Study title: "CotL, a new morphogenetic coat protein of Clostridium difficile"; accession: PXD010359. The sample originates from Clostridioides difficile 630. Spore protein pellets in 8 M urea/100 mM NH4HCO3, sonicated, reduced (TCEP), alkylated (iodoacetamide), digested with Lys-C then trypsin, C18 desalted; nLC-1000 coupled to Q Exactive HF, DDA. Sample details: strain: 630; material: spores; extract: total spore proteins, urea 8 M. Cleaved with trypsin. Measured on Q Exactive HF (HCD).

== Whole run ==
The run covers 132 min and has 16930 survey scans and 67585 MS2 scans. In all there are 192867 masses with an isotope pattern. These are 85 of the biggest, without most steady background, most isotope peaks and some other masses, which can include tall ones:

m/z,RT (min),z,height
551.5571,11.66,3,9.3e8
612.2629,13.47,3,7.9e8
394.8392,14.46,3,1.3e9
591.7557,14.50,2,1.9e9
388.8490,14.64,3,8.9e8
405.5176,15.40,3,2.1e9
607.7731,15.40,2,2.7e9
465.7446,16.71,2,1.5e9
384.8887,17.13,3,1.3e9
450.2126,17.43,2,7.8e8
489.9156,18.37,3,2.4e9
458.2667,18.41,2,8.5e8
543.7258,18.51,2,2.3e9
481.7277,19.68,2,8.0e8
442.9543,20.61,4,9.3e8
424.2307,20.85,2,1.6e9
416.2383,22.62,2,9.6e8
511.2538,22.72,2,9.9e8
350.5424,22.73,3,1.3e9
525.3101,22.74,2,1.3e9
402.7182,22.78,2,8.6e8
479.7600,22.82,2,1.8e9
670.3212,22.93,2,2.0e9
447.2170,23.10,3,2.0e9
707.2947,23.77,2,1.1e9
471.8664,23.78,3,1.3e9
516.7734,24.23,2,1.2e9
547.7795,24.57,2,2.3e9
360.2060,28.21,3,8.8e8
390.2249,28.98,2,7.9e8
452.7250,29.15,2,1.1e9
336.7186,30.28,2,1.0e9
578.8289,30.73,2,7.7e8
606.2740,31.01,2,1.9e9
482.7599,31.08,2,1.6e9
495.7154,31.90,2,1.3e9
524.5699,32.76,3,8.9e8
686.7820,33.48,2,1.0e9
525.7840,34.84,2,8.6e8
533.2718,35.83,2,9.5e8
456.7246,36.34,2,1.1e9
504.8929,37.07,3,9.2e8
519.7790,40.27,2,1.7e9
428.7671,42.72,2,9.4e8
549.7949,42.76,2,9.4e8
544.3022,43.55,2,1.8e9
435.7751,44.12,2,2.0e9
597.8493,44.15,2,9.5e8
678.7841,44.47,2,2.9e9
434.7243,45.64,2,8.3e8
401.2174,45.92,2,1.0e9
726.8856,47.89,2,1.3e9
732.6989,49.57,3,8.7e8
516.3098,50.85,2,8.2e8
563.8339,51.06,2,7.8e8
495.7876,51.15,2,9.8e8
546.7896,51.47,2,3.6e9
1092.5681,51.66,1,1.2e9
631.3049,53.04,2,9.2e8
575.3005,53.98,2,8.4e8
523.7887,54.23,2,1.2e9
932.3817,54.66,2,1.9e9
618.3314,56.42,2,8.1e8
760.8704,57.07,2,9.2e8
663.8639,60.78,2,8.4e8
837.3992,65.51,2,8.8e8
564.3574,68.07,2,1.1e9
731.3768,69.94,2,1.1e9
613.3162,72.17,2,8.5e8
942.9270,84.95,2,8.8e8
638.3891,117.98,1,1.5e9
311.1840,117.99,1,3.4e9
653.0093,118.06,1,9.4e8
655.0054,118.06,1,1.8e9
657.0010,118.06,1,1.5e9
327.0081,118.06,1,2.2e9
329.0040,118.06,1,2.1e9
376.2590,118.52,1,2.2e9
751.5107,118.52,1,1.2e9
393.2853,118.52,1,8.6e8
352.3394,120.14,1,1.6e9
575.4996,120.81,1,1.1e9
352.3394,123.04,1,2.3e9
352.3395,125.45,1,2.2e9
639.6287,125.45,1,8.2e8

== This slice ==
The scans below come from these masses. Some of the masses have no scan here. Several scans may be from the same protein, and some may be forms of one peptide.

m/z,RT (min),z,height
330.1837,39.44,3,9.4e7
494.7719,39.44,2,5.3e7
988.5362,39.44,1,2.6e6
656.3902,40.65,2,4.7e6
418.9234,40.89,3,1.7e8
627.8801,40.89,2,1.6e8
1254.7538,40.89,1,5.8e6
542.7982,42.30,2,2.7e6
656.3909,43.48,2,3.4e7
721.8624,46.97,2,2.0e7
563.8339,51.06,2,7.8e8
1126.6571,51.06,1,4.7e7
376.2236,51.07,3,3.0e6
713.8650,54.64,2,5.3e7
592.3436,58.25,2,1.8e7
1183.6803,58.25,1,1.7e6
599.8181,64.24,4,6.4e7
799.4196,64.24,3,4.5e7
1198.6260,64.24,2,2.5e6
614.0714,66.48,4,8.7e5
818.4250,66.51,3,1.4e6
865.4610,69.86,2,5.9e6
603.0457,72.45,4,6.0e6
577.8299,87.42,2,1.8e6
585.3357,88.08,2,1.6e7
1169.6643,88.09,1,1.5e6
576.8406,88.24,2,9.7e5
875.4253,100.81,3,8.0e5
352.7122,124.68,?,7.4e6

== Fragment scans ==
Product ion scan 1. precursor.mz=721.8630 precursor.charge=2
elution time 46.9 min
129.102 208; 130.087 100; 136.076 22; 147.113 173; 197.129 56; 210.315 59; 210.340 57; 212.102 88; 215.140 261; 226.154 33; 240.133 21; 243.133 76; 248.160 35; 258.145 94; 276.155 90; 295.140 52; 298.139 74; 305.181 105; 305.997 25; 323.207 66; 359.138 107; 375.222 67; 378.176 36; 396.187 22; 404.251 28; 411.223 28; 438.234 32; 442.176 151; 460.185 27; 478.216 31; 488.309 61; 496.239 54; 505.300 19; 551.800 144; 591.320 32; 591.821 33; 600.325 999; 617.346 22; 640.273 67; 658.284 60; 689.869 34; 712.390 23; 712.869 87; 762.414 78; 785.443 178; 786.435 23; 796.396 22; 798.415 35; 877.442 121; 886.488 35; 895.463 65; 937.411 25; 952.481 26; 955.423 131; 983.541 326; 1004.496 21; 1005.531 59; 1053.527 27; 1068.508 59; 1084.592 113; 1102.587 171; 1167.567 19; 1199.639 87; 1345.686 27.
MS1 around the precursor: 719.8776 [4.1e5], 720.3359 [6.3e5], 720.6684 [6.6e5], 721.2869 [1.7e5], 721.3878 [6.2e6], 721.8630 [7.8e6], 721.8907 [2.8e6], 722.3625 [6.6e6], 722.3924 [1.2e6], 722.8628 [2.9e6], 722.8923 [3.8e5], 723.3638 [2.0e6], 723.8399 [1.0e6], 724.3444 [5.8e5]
Sequence: PGGM[Oxidation]TPTPAEIVEK (99%)
Protein: Ferredoxin/flavodoxin oxidoreductase,alpha subunit (CD630_01160, Q18CK8)
Fragment annotation:
147.113 → y1+
276.155 → y2+
375.222 → y3+
488.309 → y4+
617.346 → y5+
785.443 → y7+
886.488 → y8+
983.541 → y9+
1084.592 → y10+
1345.686 → y13+
212.102 → b3+
359.138 → b4+
460.185 → b5+
658.284 → b7+
955.423 → b10+
1068.508 → b11+
1167.567 → b12+
129.102 → y1-H2O+
130.087 → y1-NH3+
258.145 → y2-H2O+
600.325 → y5-NH3+
295.140 → b4-CH4SO+
396.187 → b5-CH4SO+
442.176 → b5-H2O+
640.273 → b7-H2O+
937.411 → b10-H2O+
689.869 → p-CH4SO++
712.869 → p-H2O++
215.140 → internal EI-CO
243.133 → internal EI
298.139 → internal PAE
411.223 → internal PAEI
496.239 → internal PTPAE

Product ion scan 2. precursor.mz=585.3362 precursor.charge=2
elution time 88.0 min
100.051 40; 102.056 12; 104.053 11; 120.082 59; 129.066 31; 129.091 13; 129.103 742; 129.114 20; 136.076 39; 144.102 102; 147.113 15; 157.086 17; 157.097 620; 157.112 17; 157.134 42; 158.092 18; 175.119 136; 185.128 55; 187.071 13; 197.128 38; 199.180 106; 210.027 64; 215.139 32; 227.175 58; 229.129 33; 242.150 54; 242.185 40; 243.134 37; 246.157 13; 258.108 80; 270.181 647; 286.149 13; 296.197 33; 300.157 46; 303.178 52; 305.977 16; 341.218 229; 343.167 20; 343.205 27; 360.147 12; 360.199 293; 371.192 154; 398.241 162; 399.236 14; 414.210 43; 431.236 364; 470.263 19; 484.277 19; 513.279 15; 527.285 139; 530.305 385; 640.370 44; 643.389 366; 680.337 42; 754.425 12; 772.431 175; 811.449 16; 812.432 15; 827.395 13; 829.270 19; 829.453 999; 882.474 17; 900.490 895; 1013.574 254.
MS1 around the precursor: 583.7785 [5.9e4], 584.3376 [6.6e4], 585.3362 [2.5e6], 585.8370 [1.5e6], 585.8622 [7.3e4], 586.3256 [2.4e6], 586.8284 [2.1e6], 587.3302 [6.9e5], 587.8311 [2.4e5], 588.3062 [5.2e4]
Sequence: [Carbamyl]-IIAGELVAGGAR (90%)
Protein: Ferredoxin/flavodoxin oxidoreductase,alpha subunit (CD630_01160, Q18CK8)
Fragment annotation:
175.119 → y1+
246.157 → y2+
303.178 → y3+
360.199 → y4+
431.236 → y5+
530.305 → y6+
643.389 → y7+
772.431 → y8+
829.453 → y9+
900.490 → y10+
1013.574 → y11+
157.097 → b1+
270.181 → b2+
341.218 → b3+
398.241 → b4+
527.285 → b5+
640.370 → b6+
158.092 → y1-NH3+
229.129 → y2-NH3+
286.149 → y3-NH3+
414.210 → y5-NH3+
513.279 → y6-NH3+
754.425 → y8-H2O+
811.449 → y9-H2O+
812.432 → y9-NH3+
882.474 → y10-H2O+
129.103 → a1+
242.185 → a2+
129.066 → internal AG
157.134 → internal IA-CO
185.128 → internal IA
187.071 → internal GE
215.139 → internal EL-CO
242.150 → internal IAG
243.134 → internal EL
258.108 → internal AGE
300.157 → internal GEL
371.192 → internal IAGE
102.056 → immonium E
129.114 → immonium R

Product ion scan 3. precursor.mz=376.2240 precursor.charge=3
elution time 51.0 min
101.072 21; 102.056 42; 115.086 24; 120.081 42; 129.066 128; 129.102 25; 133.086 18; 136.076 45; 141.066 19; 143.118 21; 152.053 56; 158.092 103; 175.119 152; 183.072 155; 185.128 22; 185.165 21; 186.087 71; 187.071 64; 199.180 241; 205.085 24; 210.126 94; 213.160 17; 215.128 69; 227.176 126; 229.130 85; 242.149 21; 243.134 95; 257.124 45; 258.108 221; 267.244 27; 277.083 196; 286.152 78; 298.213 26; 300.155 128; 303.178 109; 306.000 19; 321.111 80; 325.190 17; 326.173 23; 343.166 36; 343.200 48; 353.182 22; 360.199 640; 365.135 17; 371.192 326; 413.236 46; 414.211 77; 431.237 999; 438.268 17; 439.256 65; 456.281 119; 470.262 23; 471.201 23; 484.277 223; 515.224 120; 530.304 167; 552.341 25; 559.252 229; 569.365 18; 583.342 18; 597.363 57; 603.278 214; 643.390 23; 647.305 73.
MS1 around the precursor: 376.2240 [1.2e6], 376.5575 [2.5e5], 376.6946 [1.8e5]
Relative to scan 2, this peptide measures about 43.01 Da lighter. Shared peaks include that scan's y1+, y3+, y4+, y5+, y6+ and y7+. Moved by the same mass: scan 2's b2+ to 227.176, b3+ to 298.213, b5+ to 484.277, b6+ to 597.363.
Sequence: IIAGELVAGGAR (99%)
Protein: Ferredoxin/flavodoxin oxidoreductase,alpha subunit (CD630_01160, Q18CK8)
Fragment annotation:
175.119 → y1+
303.178 → y3+
360.199 → y4+
431.237 → y5+
530.304 → y6+
643.390 → y7+
227.176 → b2+
298.213 → b3+
484.277 → b5+
597.363 → b6+
158.092 → y1-NH3+
229.130 → y2-NH3+
286.152 → y3-NH3+
414.211 → y5-NH3+
199.180 → a2+
456.281 → a5+
569.365 → a6+
101.072 → internal AG-CO
129.066 → internal AG
185.128 → internal IA
185.165 → internal LV-CO
186.087 → internal AGG
187.071 → internal GE
213.160 → internal LV
242.149 → internal IAG
243.134 → internal EL
257.124 → internal AGGA
258.108 → internal AGE
300.155 → internal GEL
371.192 → internal IAGE
102.056 → immonium E

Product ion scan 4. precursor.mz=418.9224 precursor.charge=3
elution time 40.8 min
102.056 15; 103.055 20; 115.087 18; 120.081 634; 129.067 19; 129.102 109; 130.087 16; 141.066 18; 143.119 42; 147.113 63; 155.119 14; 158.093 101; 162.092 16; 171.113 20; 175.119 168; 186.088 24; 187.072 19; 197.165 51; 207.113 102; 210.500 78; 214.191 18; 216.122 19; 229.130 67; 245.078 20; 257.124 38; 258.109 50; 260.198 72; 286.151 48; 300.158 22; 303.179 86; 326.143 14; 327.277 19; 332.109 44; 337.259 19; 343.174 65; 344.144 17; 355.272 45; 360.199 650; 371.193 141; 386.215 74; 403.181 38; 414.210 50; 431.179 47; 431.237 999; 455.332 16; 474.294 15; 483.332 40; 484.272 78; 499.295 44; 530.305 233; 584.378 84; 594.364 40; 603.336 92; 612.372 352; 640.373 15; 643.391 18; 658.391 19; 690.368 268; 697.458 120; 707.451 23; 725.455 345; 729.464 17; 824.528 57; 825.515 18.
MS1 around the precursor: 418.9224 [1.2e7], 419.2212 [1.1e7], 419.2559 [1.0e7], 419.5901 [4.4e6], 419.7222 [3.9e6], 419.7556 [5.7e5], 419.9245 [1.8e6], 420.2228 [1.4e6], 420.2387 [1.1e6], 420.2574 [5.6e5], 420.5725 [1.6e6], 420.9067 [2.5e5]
Relative to scan 3, this peptide measures about 128.10 Da heavier. Recurring here: scan 3's y1+, y3+, y4+, y5+, y6+ and y7+. Shifted by that mass: that scan's b2+ to 355.272 (b3+ here), b5+ to 612.372 (b6+ here), b6+ to 725.455 (b7+ here).
Sequence: KIIAGELVAGGAR (99%)
Protein: Ferredoxin/flavodoxin oxidoreductase,alpha subunit (CD630_01160, Q18CK8)
Fragment annotation:
175.119 → y1+
303.179 → y3+
360.199 → y4+
431.237 → y5+
216.122 → y5++
530.305 → y6+
643.391 → y7+
355.272 → b3+
483.332 → b5+
612.372 → b6+
725.455 → b7+
824.528 → b8+
158.093 → y1-NH3+
229.130 → y2-NH3+
286.151 → y3-NH3+
343.174 → y4-NH3+
414.210 → y5-NH3+
337.259 → b3-H2O+
594.364 → b6-H2O+
707.451 → b7-H2O+
214.191 → a2+
327.277 → a3+
455.332 → a5+
584.378 → a6+
697.458 → a7+
129.067 → internal AG
143.119 → internal VA-CO
171.113 → internal VA
186.088 → internal AGG
187.072 → internal GE
257.124 → internal AGGA
258.109 → internal AGE
300.158 → internal GEL
371.193 → internal IAGE
102.056 → immonium E

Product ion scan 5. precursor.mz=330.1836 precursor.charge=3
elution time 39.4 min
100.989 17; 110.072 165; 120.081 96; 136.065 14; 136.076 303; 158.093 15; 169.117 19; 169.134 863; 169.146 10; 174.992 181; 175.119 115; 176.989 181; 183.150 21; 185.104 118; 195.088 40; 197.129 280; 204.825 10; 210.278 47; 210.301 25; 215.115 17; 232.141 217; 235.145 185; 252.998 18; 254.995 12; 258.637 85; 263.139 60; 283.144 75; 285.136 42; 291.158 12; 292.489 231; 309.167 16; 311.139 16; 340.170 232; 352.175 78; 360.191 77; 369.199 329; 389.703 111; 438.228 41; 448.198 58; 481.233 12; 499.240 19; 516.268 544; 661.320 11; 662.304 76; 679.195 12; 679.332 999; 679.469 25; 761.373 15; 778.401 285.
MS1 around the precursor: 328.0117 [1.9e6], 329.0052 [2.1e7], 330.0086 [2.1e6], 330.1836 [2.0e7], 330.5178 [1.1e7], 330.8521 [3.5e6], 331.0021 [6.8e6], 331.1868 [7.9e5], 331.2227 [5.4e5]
Sequence: LPVYFHGR (99%)
Protein: Ferredoxin/flavodoxin oxidoreductase,alpha subunit (CD630_01160, Q18CK8)
Fragment annotation:
175.119 → y1+
232.141 → y2+
369.199 → y3+
185.104 → y3++
516.268 → y4+
258.637 → y4++
679.332 → y5+
340.170 → y5++
778.401 → y6+
389.703 → y6++
438.228 → y7++
292.489 → y7+++
158.093 → y1-NH3+
215.115 → y2-NH3+
352.175 → y3-NH3+
499.240 → y4-NH3+
662.304 → y5-NH3+
761.373 → y6-NH3+
183.150 → a2+
169.134 → internal PV-CO
195.088 → internal HG
197.129 → internal PV
235.145 → internal VY-CO
263.139 → internal VY
283.144 → internal YF-CO
285.136 → internal FH
311.139 → internal YF
360.191 → internal PVY
448.198 → internal YFH
110.072 → immonium H
120.081 → immonium F
136.076 → immonium Y

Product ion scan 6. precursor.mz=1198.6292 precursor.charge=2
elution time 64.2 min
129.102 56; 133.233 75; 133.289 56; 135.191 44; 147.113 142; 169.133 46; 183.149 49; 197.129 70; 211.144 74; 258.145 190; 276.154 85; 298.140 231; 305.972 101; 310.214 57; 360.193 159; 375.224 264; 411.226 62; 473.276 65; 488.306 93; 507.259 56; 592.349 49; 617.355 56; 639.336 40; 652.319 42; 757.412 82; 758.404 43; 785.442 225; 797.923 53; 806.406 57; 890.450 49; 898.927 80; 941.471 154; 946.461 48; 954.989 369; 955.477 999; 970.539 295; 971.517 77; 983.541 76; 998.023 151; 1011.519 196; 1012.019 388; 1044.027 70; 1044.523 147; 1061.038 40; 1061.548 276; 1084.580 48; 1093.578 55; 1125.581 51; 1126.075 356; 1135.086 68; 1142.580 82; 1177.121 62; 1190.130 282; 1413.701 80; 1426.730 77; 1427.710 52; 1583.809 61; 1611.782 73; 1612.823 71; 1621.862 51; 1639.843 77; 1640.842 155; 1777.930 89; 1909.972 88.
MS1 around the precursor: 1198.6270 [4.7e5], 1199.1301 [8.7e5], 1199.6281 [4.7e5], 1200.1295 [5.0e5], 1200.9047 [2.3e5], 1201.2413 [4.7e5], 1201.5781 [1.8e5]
Against scan 5, this peptide measures about 1407.71 Da heavier. Shifted by that mass, divided by the ion's charge: scan 5's y2+ to 1639.843 (y16+ here), y5++ to 1044.027 (y19++ here), y6++ to 1093.578 (y20++ here).
Sequence: LPVYFHGRPGGMTPTPAEIVEK (99%)
Protein: Ferredoxin/flavodoxin oxidoreductase,alpha subunit (CD630_01160, Q18CK8)
Fragment annotation:
147.113 → y1+
276.154 → y2+
375.224 → y3+
488.306 → y4+
617.355 → y5+
785.442 → y7+
983.541 → y9+
1084.580 → y10+
1426.730 → y14+
1639.843 → y16+
1044.027 → y19++
1093.578 → y20++
211.144 → b2+
310.214 → b3+
473.276 → b4+
757.412 → b6+
970.539 → b8+
1413.701 → b13+
1611.782 → b15+
806.406 → b15++
890.450 → b17++
954.989 → b18++
1011.519 → b19++
1061.038 → b20++
1125.581 → b21++
129.102 → y1-H2O+
258.145 → y2-H2O+
1621.862 → y16-H2O+
946.461 → b18-NH3++
183.149 → a2+
1583.809 → a15+
1190.130 → p-NH3++
169.133 → internal PV-CO
197.129 → internal PV
298.140 → internal PAE
360.193 → internal PVY
411.226 → internal PAEI
507.259 → internal PVYF
639.336 → internal PAEIVE
1012.019 → b19++ 13C
1044.523 → y19++ 13C

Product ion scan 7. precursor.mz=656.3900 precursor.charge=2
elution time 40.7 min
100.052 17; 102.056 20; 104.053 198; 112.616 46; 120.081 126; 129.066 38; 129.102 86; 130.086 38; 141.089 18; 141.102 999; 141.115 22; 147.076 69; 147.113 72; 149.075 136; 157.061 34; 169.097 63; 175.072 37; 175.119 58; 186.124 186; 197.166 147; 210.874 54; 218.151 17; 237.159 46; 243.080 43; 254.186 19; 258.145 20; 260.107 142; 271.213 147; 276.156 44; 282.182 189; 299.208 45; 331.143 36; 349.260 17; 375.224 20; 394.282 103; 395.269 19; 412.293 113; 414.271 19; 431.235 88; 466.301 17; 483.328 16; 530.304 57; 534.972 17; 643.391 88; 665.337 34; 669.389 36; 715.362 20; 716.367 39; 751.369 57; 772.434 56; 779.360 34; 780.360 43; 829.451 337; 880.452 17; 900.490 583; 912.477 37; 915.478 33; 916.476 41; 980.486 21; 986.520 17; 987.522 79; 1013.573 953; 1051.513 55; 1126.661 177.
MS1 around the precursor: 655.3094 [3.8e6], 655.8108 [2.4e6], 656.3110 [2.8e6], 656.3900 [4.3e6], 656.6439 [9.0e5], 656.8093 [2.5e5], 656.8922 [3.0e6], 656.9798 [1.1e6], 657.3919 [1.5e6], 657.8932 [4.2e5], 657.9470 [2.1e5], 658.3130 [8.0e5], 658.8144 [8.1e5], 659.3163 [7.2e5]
Against scan 4, this peptide measures about 57.02 Da heavier. The peaks in common include scan 4's y1+, y5+, y6+ and y7+. Moved by the same mass: that scan's b3+ to 412.293, b6+ to 669.389.
Sequence: K[Carbamidomethyl]IIAGELVAGGAR (50%); or [Carbamidomethyl]-KIIAGELVAGGAR (35%)
Protein: Ferredoxin/flavodoxin oxidoreductase,alpha subunit (CD630_01160, Q18CK8)
Fragment annotation, assuming the first:
175.119 → y1+
431.235 → y5+
530.304 → y6+
643.391 → y7+
772.434 → y8+
829.451 → y9+
900.490 → y10+
1013.573 → y11+
1126.661 → y12+
299.208 → b2+
412.293 → b3+
483.328 → b4+
669.389 → b6+
282.182 → b2-NH3+
394.282 → b3-H2O+
395.269 → b3-NH3+
466.301 → b4-NH3+
271.213 → a2+
129.066 → internal AG
102.056 → immonium E

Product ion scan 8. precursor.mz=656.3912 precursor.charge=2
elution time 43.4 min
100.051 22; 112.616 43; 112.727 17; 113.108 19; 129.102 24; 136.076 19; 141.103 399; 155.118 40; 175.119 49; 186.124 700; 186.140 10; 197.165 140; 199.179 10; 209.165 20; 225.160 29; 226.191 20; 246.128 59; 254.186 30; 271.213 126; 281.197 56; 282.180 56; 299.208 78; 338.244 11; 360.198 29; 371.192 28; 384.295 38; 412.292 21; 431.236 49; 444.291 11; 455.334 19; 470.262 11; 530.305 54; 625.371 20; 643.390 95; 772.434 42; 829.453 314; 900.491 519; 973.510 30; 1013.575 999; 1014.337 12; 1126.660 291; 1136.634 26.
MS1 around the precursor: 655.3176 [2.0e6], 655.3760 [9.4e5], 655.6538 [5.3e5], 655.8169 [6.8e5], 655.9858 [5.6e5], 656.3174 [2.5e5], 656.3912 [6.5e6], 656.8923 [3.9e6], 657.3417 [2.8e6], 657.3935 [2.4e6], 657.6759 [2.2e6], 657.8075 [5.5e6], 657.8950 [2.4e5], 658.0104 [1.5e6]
Sequence: K[Carbamidomethyl]IIAGELVAGGAR (45%); or [Carbamidomethyl]-KIIAGELVAGGAR (45%)
Protein: Ferredoxin/flavodoxin oxidoreductase,alpha subunit (CD630_01160, Q18CK8)
Fragment annotation, assuming the first:
175.119 → y1+
360.198 → y4+
431.236 → y5+
530.305 → y6+
643.390 → y7+
772.434 → y8+
829.453 → y9+
900.491 → y10+
1013.575 → y11+
1126.660 → y12+
299.208 → b2+
412.292 → b3+
281.197 → b2-H2O+
282.180 → b2-NH3+
271.213 → a2+
384.295 → a3+
371.192 → internal IAGE

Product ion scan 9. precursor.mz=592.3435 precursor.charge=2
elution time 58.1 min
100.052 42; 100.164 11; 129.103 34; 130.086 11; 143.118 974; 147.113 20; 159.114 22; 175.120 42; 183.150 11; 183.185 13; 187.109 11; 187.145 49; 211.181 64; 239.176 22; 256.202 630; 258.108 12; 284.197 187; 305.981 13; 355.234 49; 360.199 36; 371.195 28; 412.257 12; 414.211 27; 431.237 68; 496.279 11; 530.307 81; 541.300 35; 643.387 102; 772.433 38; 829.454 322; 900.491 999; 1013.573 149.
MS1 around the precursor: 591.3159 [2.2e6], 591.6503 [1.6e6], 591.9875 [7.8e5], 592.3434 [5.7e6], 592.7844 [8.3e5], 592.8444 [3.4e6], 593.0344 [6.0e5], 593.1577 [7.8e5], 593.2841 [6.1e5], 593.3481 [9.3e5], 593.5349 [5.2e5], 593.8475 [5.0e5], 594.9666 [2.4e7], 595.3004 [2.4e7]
Against scan 3, the neutral mass is about 57.02 Da heavier. The peaks in common include scan 3's y1+, y4+, y5+, y6+ and y7+. Moved by the same mass: that scan's b2+ to 284.197, b3+ to 355.234, b5+ to 541.300.
Sequence: [Carbamidomethyl]-IIAGELVAGGAR (85%)
Protein: Ferredoxin/flavodoxin oxidoreductase,alpha subunit (CD630_01160, Q18CK8)
Fragment annotation:
175.120 → y1+
360.199 → y4+
431.237 → y5+
530.307 → y6+
643.387 → y7+
772.433 → y8+
829.454 → y9+
900.491 → y10+
1013.573 → y11+
284.197 → b2+
355.234 → b3+
412.257 → b4+
541.300 → b5+
414.211 → y5-NH3+
143.118 → a1+
256.202 → a2+
258.108 → internal AGE
371.195 → internal IAGE

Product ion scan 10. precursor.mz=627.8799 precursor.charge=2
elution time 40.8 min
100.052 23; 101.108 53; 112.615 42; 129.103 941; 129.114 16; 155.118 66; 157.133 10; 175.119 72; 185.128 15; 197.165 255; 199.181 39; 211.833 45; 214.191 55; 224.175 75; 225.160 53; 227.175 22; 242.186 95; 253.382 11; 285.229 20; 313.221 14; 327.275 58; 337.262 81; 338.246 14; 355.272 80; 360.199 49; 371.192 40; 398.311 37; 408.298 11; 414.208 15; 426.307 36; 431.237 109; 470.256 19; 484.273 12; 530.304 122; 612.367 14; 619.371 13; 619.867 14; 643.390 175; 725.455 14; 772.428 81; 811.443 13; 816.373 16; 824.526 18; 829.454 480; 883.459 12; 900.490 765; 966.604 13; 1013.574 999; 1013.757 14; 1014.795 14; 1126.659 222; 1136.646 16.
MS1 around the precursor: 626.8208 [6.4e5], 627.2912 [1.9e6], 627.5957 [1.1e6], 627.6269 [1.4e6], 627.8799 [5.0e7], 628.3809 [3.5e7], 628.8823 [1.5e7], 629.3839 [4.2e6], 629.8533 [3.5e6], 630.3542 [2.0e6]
The same neutral mass as scan 4, at another charge and at about the same time. The peaks in common include scan 4's b6+, b7+, b8+, y1+, y4+, y5+, y6+ and y7+.
Sequence: KIIAGELVAGGAR (99%)
Protein: Ferredoxin/flavodoxin oxidoreductase,alpha subunit (CD630_01160, Q18CK8)
Fragment annotation:
175.119 → y1+
360.199 → y4+
431.237 → y5+
530.304 → y6+
643.390 → y7+
772.428 → y8+
829.454 → y9+
900.490 → y10+
1013.574 → y11+
1126.659 → y12+
242.186 → b2+
355.272 → b3+
426.307 → b4+
612.367 → b6+
725.455 → b7+
824.526 → b8+
414.208 → y5-NH3+
811.443 → y9-H2O+
883.459 → y10-NH3+
224.175 → b2-H2O+
225.160 → b2-NH3+
337.262 → b3-H2O+
338.246 → b3-NH3+
408.298 → b4-H2O+
101.108 → a1+
214.191 → a2+
327.275 → a3+
398.311 → a4+
619.371 → p-NH3++
157.133 → internal IA-CO
185.128 → internal IA
199.181 → internal II-CO
227.175 → internal II
371.192 → internal IAGE
129.114 → immonium R
619.867 → p-NH3++ 13C

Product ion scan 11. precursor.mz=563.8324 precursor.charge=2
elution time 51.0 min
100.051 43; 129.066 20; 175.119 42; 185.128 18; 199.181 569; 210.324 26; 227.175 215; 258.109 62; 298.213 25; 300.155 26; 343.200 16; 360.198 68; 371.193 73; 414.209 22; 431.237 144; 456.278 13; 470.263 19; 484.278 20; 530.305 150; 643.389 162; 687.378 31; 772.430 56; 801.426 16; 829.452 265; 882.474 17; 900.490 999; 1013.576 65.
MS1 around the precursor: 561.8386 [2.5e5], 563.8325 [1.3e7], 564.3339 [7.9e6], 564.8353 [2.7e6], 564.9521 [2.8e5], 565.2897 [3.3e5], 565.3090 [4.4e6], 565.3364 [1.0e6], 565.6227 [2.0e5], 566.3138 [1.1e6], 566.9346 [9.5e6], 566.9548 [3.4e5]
Same neutral mass as scan 3, in a different charge state and at about the same time. Recurring here: that scan's b2+, b3+, b5+, y1+, y4+, y5+, y6+ and y7+.
Sequence: IIAGELVAGGAR (99%)
Protein: Ferredoxin/flavodoxin oxidoreductase,alpha subunit (CD630_01160, Q18CK8)
Fragment annotation:
175.119 → y1+
360.198 → y4+
431.237 → y5+
530.305 → y6+
643.389 → y7+
772.430 → y8+
829.452 → y9+
900.490 → y10+
1013.576 → y11+
227.175 → b2+
298.213 → b3+
484.278 → b5+
414.209 → y5-NH3+
882.474 → y10-H2O+
199.181 → a2+
456.278 → a5+
129.066 → internal AG
185.128 → internal IA
258.109 → internal AGE
300.155 → internal GEL
371.193 → internal IAGE

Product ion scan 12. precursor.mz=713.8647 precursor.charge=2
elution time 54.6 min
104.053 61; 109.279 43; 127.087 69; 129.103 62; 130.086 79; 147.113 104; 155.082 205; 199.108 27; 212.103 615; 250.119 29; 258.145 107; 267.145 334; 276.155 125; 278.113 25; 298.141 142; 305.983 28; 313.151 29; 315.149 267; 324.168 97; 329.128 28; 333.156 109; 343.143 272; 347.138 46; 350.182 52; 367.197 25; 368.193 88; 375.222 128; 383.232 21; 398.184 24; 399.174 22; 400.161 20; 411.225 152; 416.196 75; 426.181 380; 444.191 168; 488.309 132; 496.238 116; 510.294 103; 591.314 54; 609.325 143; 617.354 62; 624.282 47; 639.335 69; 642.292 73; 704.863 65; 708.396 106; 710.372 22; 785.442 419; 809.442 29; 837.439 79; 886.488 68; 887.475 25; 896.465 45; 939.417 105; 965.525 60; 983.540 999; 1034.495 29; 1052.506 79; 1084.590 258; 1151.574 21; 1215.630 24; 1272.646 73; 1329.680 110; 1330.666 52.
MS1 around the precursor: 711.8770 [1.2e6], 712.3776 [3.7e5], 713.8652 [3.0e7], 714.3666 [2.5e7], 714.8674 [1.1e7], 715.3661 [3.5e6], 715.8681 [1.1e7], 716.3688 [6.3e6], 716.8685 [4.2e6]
Relative to scan 1, the neutral mass is about 16.00 Da lighter. Recurring here: that scan's y2+, y3+, y4+, y5+, y7+, y8+, y9+ and y10+. Moved by the same mass: scan 1's b4+ to 343.143, b5+ to 444.191, b7+ to 642.292, b10+ to 939.417, b11+ to 1052.506.
Sequence: PGGMTPTPAEIVEK (99%)
Protein: Ferredoxin/flavodoxin oxidoreductase,alpha subunit (CD630_01160, Q18CK8)
Fragment annotation:
147.113 → y1+
276.155 → y2+
375.222 → y3+
488.309 → y4+
617.354 → y5+
785.442 → y7+
886.488 → y8+
983.540 → y9+
1084.590 → y10+
1215.630 → y11+
1272.646 → y12+
1329.680 → y13+
155.082 → b2+
212.103 → b3+
343.143 → b4+
444.191 → b5+
642.292 → b7+
939.417 → b10+
1052.506 → b11+
1151.574 → b12+
129.103 → y1-H2O+
130.086 → y1-NH3+
258.145 → y2-H2O+
965.525 → y9-H2O+
426.181 → b5-H2O+
624.282 → b7-H2O+
1034.495 → b11-H2O+
127.087 → a2+
315.149 → a4+
416.196 → a5+
704.863 → p-H2O++
199.108 → internal TP
298.141 → internal PAE
347.138 → internal GGMT
367.197 → internal PTPA
411.225 → internal PAEI
496.238 → internal PTPAE
510.294 → internal PAEIV
609.325 → internal PTPAEI
639.335 → internal PAEIVE
104.053 → immonium M

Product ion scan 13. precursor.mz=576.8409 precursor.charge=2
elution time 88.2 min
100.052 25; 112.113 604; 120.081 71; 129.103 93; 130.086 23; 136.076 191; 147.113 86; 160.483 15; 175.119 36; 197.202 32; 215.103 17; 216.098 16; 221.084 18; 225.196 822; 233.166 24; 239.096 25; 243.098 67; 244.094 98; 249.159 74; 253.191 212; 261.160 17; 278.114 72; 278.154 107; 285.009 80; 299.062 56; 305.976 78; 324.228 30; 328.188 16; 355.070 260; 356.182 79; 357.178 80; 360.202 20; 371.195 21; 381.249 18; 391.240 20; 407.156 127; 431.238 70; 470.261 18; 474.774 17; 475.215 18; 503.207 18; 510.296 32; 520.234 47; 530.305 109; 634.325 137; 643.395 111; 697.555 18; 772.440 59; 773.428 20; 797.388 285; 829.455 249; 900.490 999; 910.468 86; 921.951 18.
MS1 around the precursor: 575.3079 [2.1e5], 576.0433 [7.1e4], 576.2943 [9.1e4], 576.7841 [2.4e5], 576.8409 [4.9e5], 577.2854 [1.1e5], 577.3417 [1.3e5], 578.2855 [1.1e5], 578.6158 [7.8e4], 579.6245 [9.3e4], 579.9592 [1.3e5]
Against scan 11, this peptide measures about 26.02 Da heavier. Shared peaks include scan 11's y1+, y4+, y5+, y6+, y7+, y8+, y9+ and y10+. Shifted by that mass: that scan's b2+ to 253.191, b3+ to 324.228, b5+ to 510.296.
Sequence: [Delta:H(2)C(2)]-IIAGELVAGGAR (85%)
Protein: Ferredoxin/flavodoxin oxidoreductase,alpha subunit (CD630_01160, Q18CK8)
Fragment annotation:
175.119 → y1+
360.202 → y4+
431.238 → y5+
530.305 → y6+
643.395 → y7+
772.440 → y8+
829.455 → y9+
900.490 → y10+
253.191 → b2+
324.228 → b3+
381.249 → b4+
510.296 → b5+
112.113 → a1+
225.196 → a2+
371.195 → internal IAGE

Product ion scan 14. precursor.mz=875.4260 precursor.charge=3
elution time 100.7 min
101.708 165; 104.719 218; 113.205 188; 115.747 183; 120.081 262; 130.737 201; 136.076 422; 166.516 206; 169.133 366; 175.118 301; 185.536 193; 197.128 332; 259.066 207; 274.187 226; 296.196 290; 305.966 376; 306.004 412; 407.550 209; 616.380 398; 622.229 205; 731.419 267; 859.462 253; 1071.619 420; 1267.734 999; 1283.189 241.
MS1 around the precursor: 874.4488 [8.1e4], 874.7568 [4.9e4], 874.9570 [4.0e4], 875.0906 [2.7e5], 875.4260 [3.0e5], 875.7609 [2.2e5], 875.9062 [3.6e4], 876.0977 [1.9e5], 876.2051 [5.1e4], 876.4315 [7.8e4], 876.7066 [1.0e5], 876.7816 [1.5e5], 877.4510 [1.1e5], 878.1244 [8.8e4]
Sequence: unknown

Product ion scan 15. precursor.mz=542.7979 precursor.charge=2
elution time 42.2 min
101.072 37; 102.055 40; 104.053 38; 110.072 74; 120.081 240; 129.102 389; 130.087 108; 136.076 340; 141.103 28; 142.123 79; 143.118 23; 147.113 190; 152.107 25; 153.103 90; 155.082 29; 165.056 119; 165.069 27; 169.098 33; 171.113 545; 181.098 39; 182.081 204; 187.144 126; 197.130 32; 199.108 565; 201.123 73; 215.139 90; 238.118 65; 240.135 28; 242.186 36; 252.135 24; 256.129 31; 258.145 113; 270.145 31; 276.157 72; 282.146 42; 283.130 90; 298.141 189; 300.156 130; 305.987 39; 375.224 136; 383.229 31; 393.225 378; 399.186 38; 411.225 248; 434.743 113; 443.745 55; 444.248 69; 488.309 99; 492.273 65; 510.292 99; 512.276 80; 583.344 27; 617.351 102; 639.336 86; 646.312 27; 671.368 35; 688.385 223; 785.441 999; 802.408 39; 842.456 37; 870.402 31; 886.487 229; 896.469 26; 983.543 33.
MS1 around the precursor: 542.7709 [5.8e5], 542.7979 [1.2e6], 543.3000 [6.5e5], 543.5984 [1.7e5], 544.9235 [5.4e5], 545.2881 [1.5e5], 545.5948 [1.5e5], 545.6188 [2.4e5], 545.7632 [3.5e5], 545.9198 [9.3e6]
Relative to scan 12, the neutral mass is about 342.13 Da lighter. The peaks in common include scan 12's y1+, y2+, y3+, y4+, y5+, y7+, y8+ and y9+. Shifted by that mass: scan 12's b7+ to 300.156 (b3+ here).
Sequence: TPTPAEIVEK (99%)
Protein: Ferredoxin/flavodoxin oxidoreductase,alpha subunit (CD630_01160, Q18CK8)
Fragment annotation:
147.113 → y1+
276.157 → y2+
375.224 → y3+
488.309 → y4+
617.351 → y5+
688.385 → y6+
785.441 → y7+
393.225 → y7++
886.487 → y8+
443.745 → y8++
983.543 → y9+
492.273 → y9++
199.108 → b2+
300.156 → b3+
129.102 → y1-H2O+
130.087 → y1-NH3+
258.145 → y2-H2O+
671.368 → y6-NH3+
434.743 → y8-H2O++
181.098 → b2-H2O+
282.146 → b3-H2O+
171.113 → a2+
141.103 → internal PA-CO
169.098 → internal PA
252.135 → internal TPA-H2O
270.145 → internal TPA
298.141 → internal PAE
399.186 → internal TPAE
411.225 → internal PAEI
510.292 → internal PAEIV
639.336 → internal PAEIVE
102.055 → immonium E

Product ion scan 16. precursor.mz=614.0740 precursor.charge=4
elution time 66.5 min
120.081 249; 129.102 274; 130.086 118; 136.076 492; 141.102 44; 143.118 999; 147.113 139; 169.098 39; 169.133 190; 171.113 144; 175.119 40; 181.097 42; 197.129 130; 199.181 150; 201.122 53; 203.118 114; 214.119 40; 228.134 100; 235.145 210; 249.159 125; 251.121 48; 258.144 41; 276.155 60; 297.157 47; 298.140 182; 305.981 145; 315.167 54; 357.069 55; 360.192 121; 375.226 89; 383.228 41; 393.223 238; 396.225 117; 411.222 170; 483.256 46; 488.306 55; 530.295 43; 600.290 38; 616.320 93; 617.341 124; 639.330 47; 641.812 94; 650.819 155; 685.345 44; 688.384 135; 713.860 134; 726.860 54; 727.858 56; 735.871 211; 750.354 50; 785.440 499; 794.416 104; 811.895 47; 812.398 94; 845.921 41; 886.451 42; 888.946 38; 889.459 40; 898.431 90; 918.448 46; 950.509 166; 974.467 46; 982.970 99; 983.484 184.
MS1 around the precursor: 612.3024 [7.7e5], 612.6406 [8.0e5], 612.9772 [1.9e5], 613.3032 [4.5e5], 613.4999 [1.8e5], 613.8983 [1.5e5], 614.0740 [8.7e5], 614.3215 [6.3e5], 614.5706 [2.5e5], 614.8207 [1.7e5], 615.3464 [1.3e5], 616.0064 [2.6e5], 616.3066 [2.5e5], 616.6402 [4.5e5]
Compared with scan 6, this peptide measures about 57.02 Da heavier. Shared peaks include that scan's y1+, y2+, y3+, y4+, y5+ and y7+. Shifted by that mass, divided by the ion's charge: scan 6's b4+ to 530.295, b18++ to 983.484.
Sequence: [Carbamidomethyl]-LPVYFHGRPGGMTPTPAEIVEK (85%)
Protein: Ferredoxin/flavodoxin oxidoreductase,alpha subunit (CD630_01160, Q18CK8)
Fragment annotation:
147.113 → y1+
276.155 → y2+
375.226 → y3+
488.306 → y4+
617.341 → y5+
688.384 → y6+
785.440 → y7+
393.223 → y7++
713.860 → y14++
888.946 → y17++
171.113 → b1+
530.295 → b4+
685.345 → b12++
735.871 → b13++
983.484 → b18++
129.102 → y1-H2O+
130.086 → y1-NH3+
258.144 → y2-H2O+
726.860 → b13-H2O++
974.467 → b18-H2O++
143.118 → a1+
141.102 → internal PA-CO
169.098 → internal PA
169.133 → internal PV-CO
197.129 → internal PV
298.140 → internal PAE
360.192 → internal PVY
411.222 → internal PAEI
639.330 → internal PAEIVE
120.081 → immonium F
136.076 → immonium Y

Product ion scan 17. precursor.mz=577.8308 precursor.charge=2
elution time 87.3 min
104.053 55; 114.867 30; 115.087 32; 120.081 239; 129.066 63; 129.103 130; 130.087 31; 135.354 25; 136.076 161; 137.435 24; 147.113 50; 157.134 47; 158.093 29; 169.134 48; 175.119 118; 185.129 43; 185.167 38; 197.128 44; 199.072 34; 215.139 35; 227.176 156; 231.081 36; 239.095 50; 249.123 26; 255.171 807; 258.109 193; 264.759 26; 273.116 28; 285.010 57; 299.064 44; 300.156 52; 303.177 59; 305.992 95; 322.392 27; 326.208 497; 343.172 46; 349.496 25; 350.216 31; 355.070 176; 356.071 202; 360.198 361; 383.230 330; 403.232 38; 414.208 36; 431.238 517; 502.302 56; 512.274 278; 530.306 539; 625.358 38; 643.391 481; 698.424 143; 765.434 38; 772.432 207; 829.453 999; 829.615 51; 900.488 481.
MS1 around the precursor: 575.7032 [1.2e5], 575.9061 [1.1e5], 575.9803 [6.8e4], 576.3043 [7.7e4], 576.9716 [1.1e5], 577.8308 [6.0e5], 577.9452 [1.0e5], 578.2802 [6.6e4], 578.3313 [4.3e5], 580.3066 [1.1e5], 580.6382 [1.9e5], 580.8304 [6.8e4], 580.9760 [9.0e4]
Compared with scan 11, this peptide measures about 28.00 Da heavier. Recurring here: that scan's y1+, y4+, y5+, y6+, y7+, y8+, y9+ and y10+. Moved by the same mass: that scan's b2+ to 255.171, b3+ to 326.208, b5+ to 512.274.
Sequence: [Formyl]-IIAGELVAGGAR (90%)
Protein: Ferredoxin/flavodoxin oxidoreductase,alpha subunit (CD630_01160, Q18CK8)
Fragment annotation:
175.119 → y1+
303.177 → y3+
360.198 → y4+
431.238 → y5+
530.306 → y6+
643.391 → y7+
772.432 → y8+
829.453 → y9+
900.488 → y10+
255.171 → b2+
326.208 → b3+
383.230 → b4+
512.274 → b5+
625.358 → b6+
158.093 → y1-NH3+
343.172 → y4-NH3+
414.208 → y5-NH3+
227.176 → a2+
129.066 → internal AG
157.134 → internal IA-CO
185.129 → internal IA
258.109 → internal AGE
300.156 → internal GEL

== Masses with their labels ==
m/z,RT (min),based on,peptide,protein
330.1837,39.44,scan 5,LPVYFHGR,"Ferredoxin/flavodoxin oxidoreductase,alpha subunit (Q18CK8)"
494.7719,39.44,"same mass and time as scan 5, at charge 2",LPVYFHGR,"Ferredoxin/flavodoxin oxidoreductase,alpha subunit (Q18CK8)"
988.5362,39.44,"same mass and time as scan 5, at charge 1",LPVYFHGR,"Ferredoxin/flavodoxin oxidoreductase,alpha subunit (Q18CK8)"
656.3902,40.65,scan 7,K[Carbamidomethyl]IIAGELVAGGAR (site uncertain),"Ferredoxin/flavodoxin oxidoreductase,alpha subunit (Q18CK8)"
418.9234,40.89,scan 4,KIIAGELVAGGAR,"Ferredoxin/flavodoxin oxidoreductase,alpha subunit (Q18CK8)"
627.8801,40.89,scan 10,KIIAGELVAGGAR,"Ferredoxin/flavodoxin oxidoreductase,alpha subunit (Q18CK8)"
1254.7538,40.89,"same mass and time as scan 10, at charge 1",KIIAGELVAGGAR,"Ferredoxin/flavodoxin oxidoreductase,alpha subunit (Q18CK8)"
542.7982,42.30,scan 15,TPTPAEIVEK,"Ferredoxin/flavodoxin oxidoreductase,alpha subunit (Q18CK8)"
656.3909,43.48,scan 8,K[Carbamidomethyl]IIAGELVAGGAR (site uncertain),"Ferredoxin/flavodoxin oxidoreductase,alpha subunit (Q18CK8)"
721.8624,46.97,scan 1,PGGM[Oxidation]TPTPAEIVEK,"Ferredoxin/flavodoxin oxidoreductase,alpha subunit (Q18CK8)"
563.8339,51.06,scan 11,IIAGELVAGGAR,"Ferredoxin/flavodoxin oxidoreductase,alpha subunit (Q18CK8)"
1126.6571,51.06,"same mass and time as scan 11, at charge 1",IIAGELVAGGAR,"Ferredoxin/flavodoxin oxidoreductase,alpha subunit (Q18CK8)"
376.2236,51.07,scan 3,IIAGELVAGGAR,"Ferredoxin/flavodoxin oxidoreductase,alpha subunit (Q18CK8)"
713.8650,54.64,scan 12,PGGMTPTPAEIVEK,"Ferredoxin/flavodoxin oxidoreductase,alpha subunit (Q18CK8)"
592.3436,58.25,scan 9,[Carbamidomethyl]-IIAGELVAGGAR,"Ferredoxin/flavodoxin oxidoreductase,alpha subunit (Q18CK8)"
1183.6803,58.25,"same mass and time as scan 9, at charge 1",[Carbamidomethyl]-IIAGELVAGGAR,"Ferredoxin/flavodoxin oxidoreductase,alpha subunit (Q18CK8)"
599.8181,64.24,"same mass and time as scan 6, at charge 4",LPVYFHGRPGGMTPTPAEIVEK,"Ferredoxin/flavodoxin oxidoreductase,alpha subunit (Q18CK8)"
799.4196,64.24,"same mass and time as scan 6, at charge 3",LPVYFHGRPGGMTPTPAEIVEK,"Ferredoxin/flavodoxin oxidoreductase,alpha subunit (Q18CK8)"
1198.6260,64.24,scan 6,LPVYFHGRPGGMTPTPAEIVEK,"Ferredoxin/flavodoxin oxidoreductase,alpha subunit (Q18CK8)"
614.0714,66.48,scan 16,[Carbamidomethyl]-LPVYFHGRPGGMTPTPAEIVEK,"Ferredoxin/flavodoxin oxidoreductase,alpha subunit (Q18CK8)"
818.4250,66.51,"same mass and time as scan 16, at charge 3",[Carbamidomethyl]-LPVYFHGRPGGMTPTPAEIVEK,"Ferredoxin/flavodoxin oxidoreductase,alpha subunit (Q18CK8)"
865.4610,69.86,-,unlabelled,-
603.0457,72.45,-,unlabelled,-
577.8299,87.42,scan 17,[Formyl]-IIAGELVAGGAR,"Ferredoxin/flavodoxin oxidoreductase,alpha subunit (Q18CK8)"
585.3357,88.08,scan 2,[Carbamyl]-IIAGELVAGGAR,"Ferredoxin/flavodoxin oxidoreductase,alpha subunit (Q18CK8)"
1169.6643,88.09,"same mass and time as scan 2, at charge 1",[Carbamyl]-IIAGELVAGGAR,"Ferredoxin/flavodoxin oxidoreductase,alpha subunit (Q18CK8)"
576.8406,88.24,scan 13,[Delta:H(2)C(2)]-IIAGELVAGGAR,"Ferredoxin/flavodoxin oxidoreductase,alpha subunit (Q18CK8)"
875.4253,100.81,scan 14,unlabelled,-
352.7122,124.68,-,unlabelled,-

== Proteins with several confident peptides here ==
- Scans 1, 2, 3, 4, 5, 6, 7, 8, 9, 10, 11, 12, 13, 15, 16 and 17: 6 peptides of Ferredoxin/flavodoxin oxidoreductase,alpha subunit (CD630_01160, Q18CK8). These scans cover residues 323-344 and 347-359 of its 359 residues.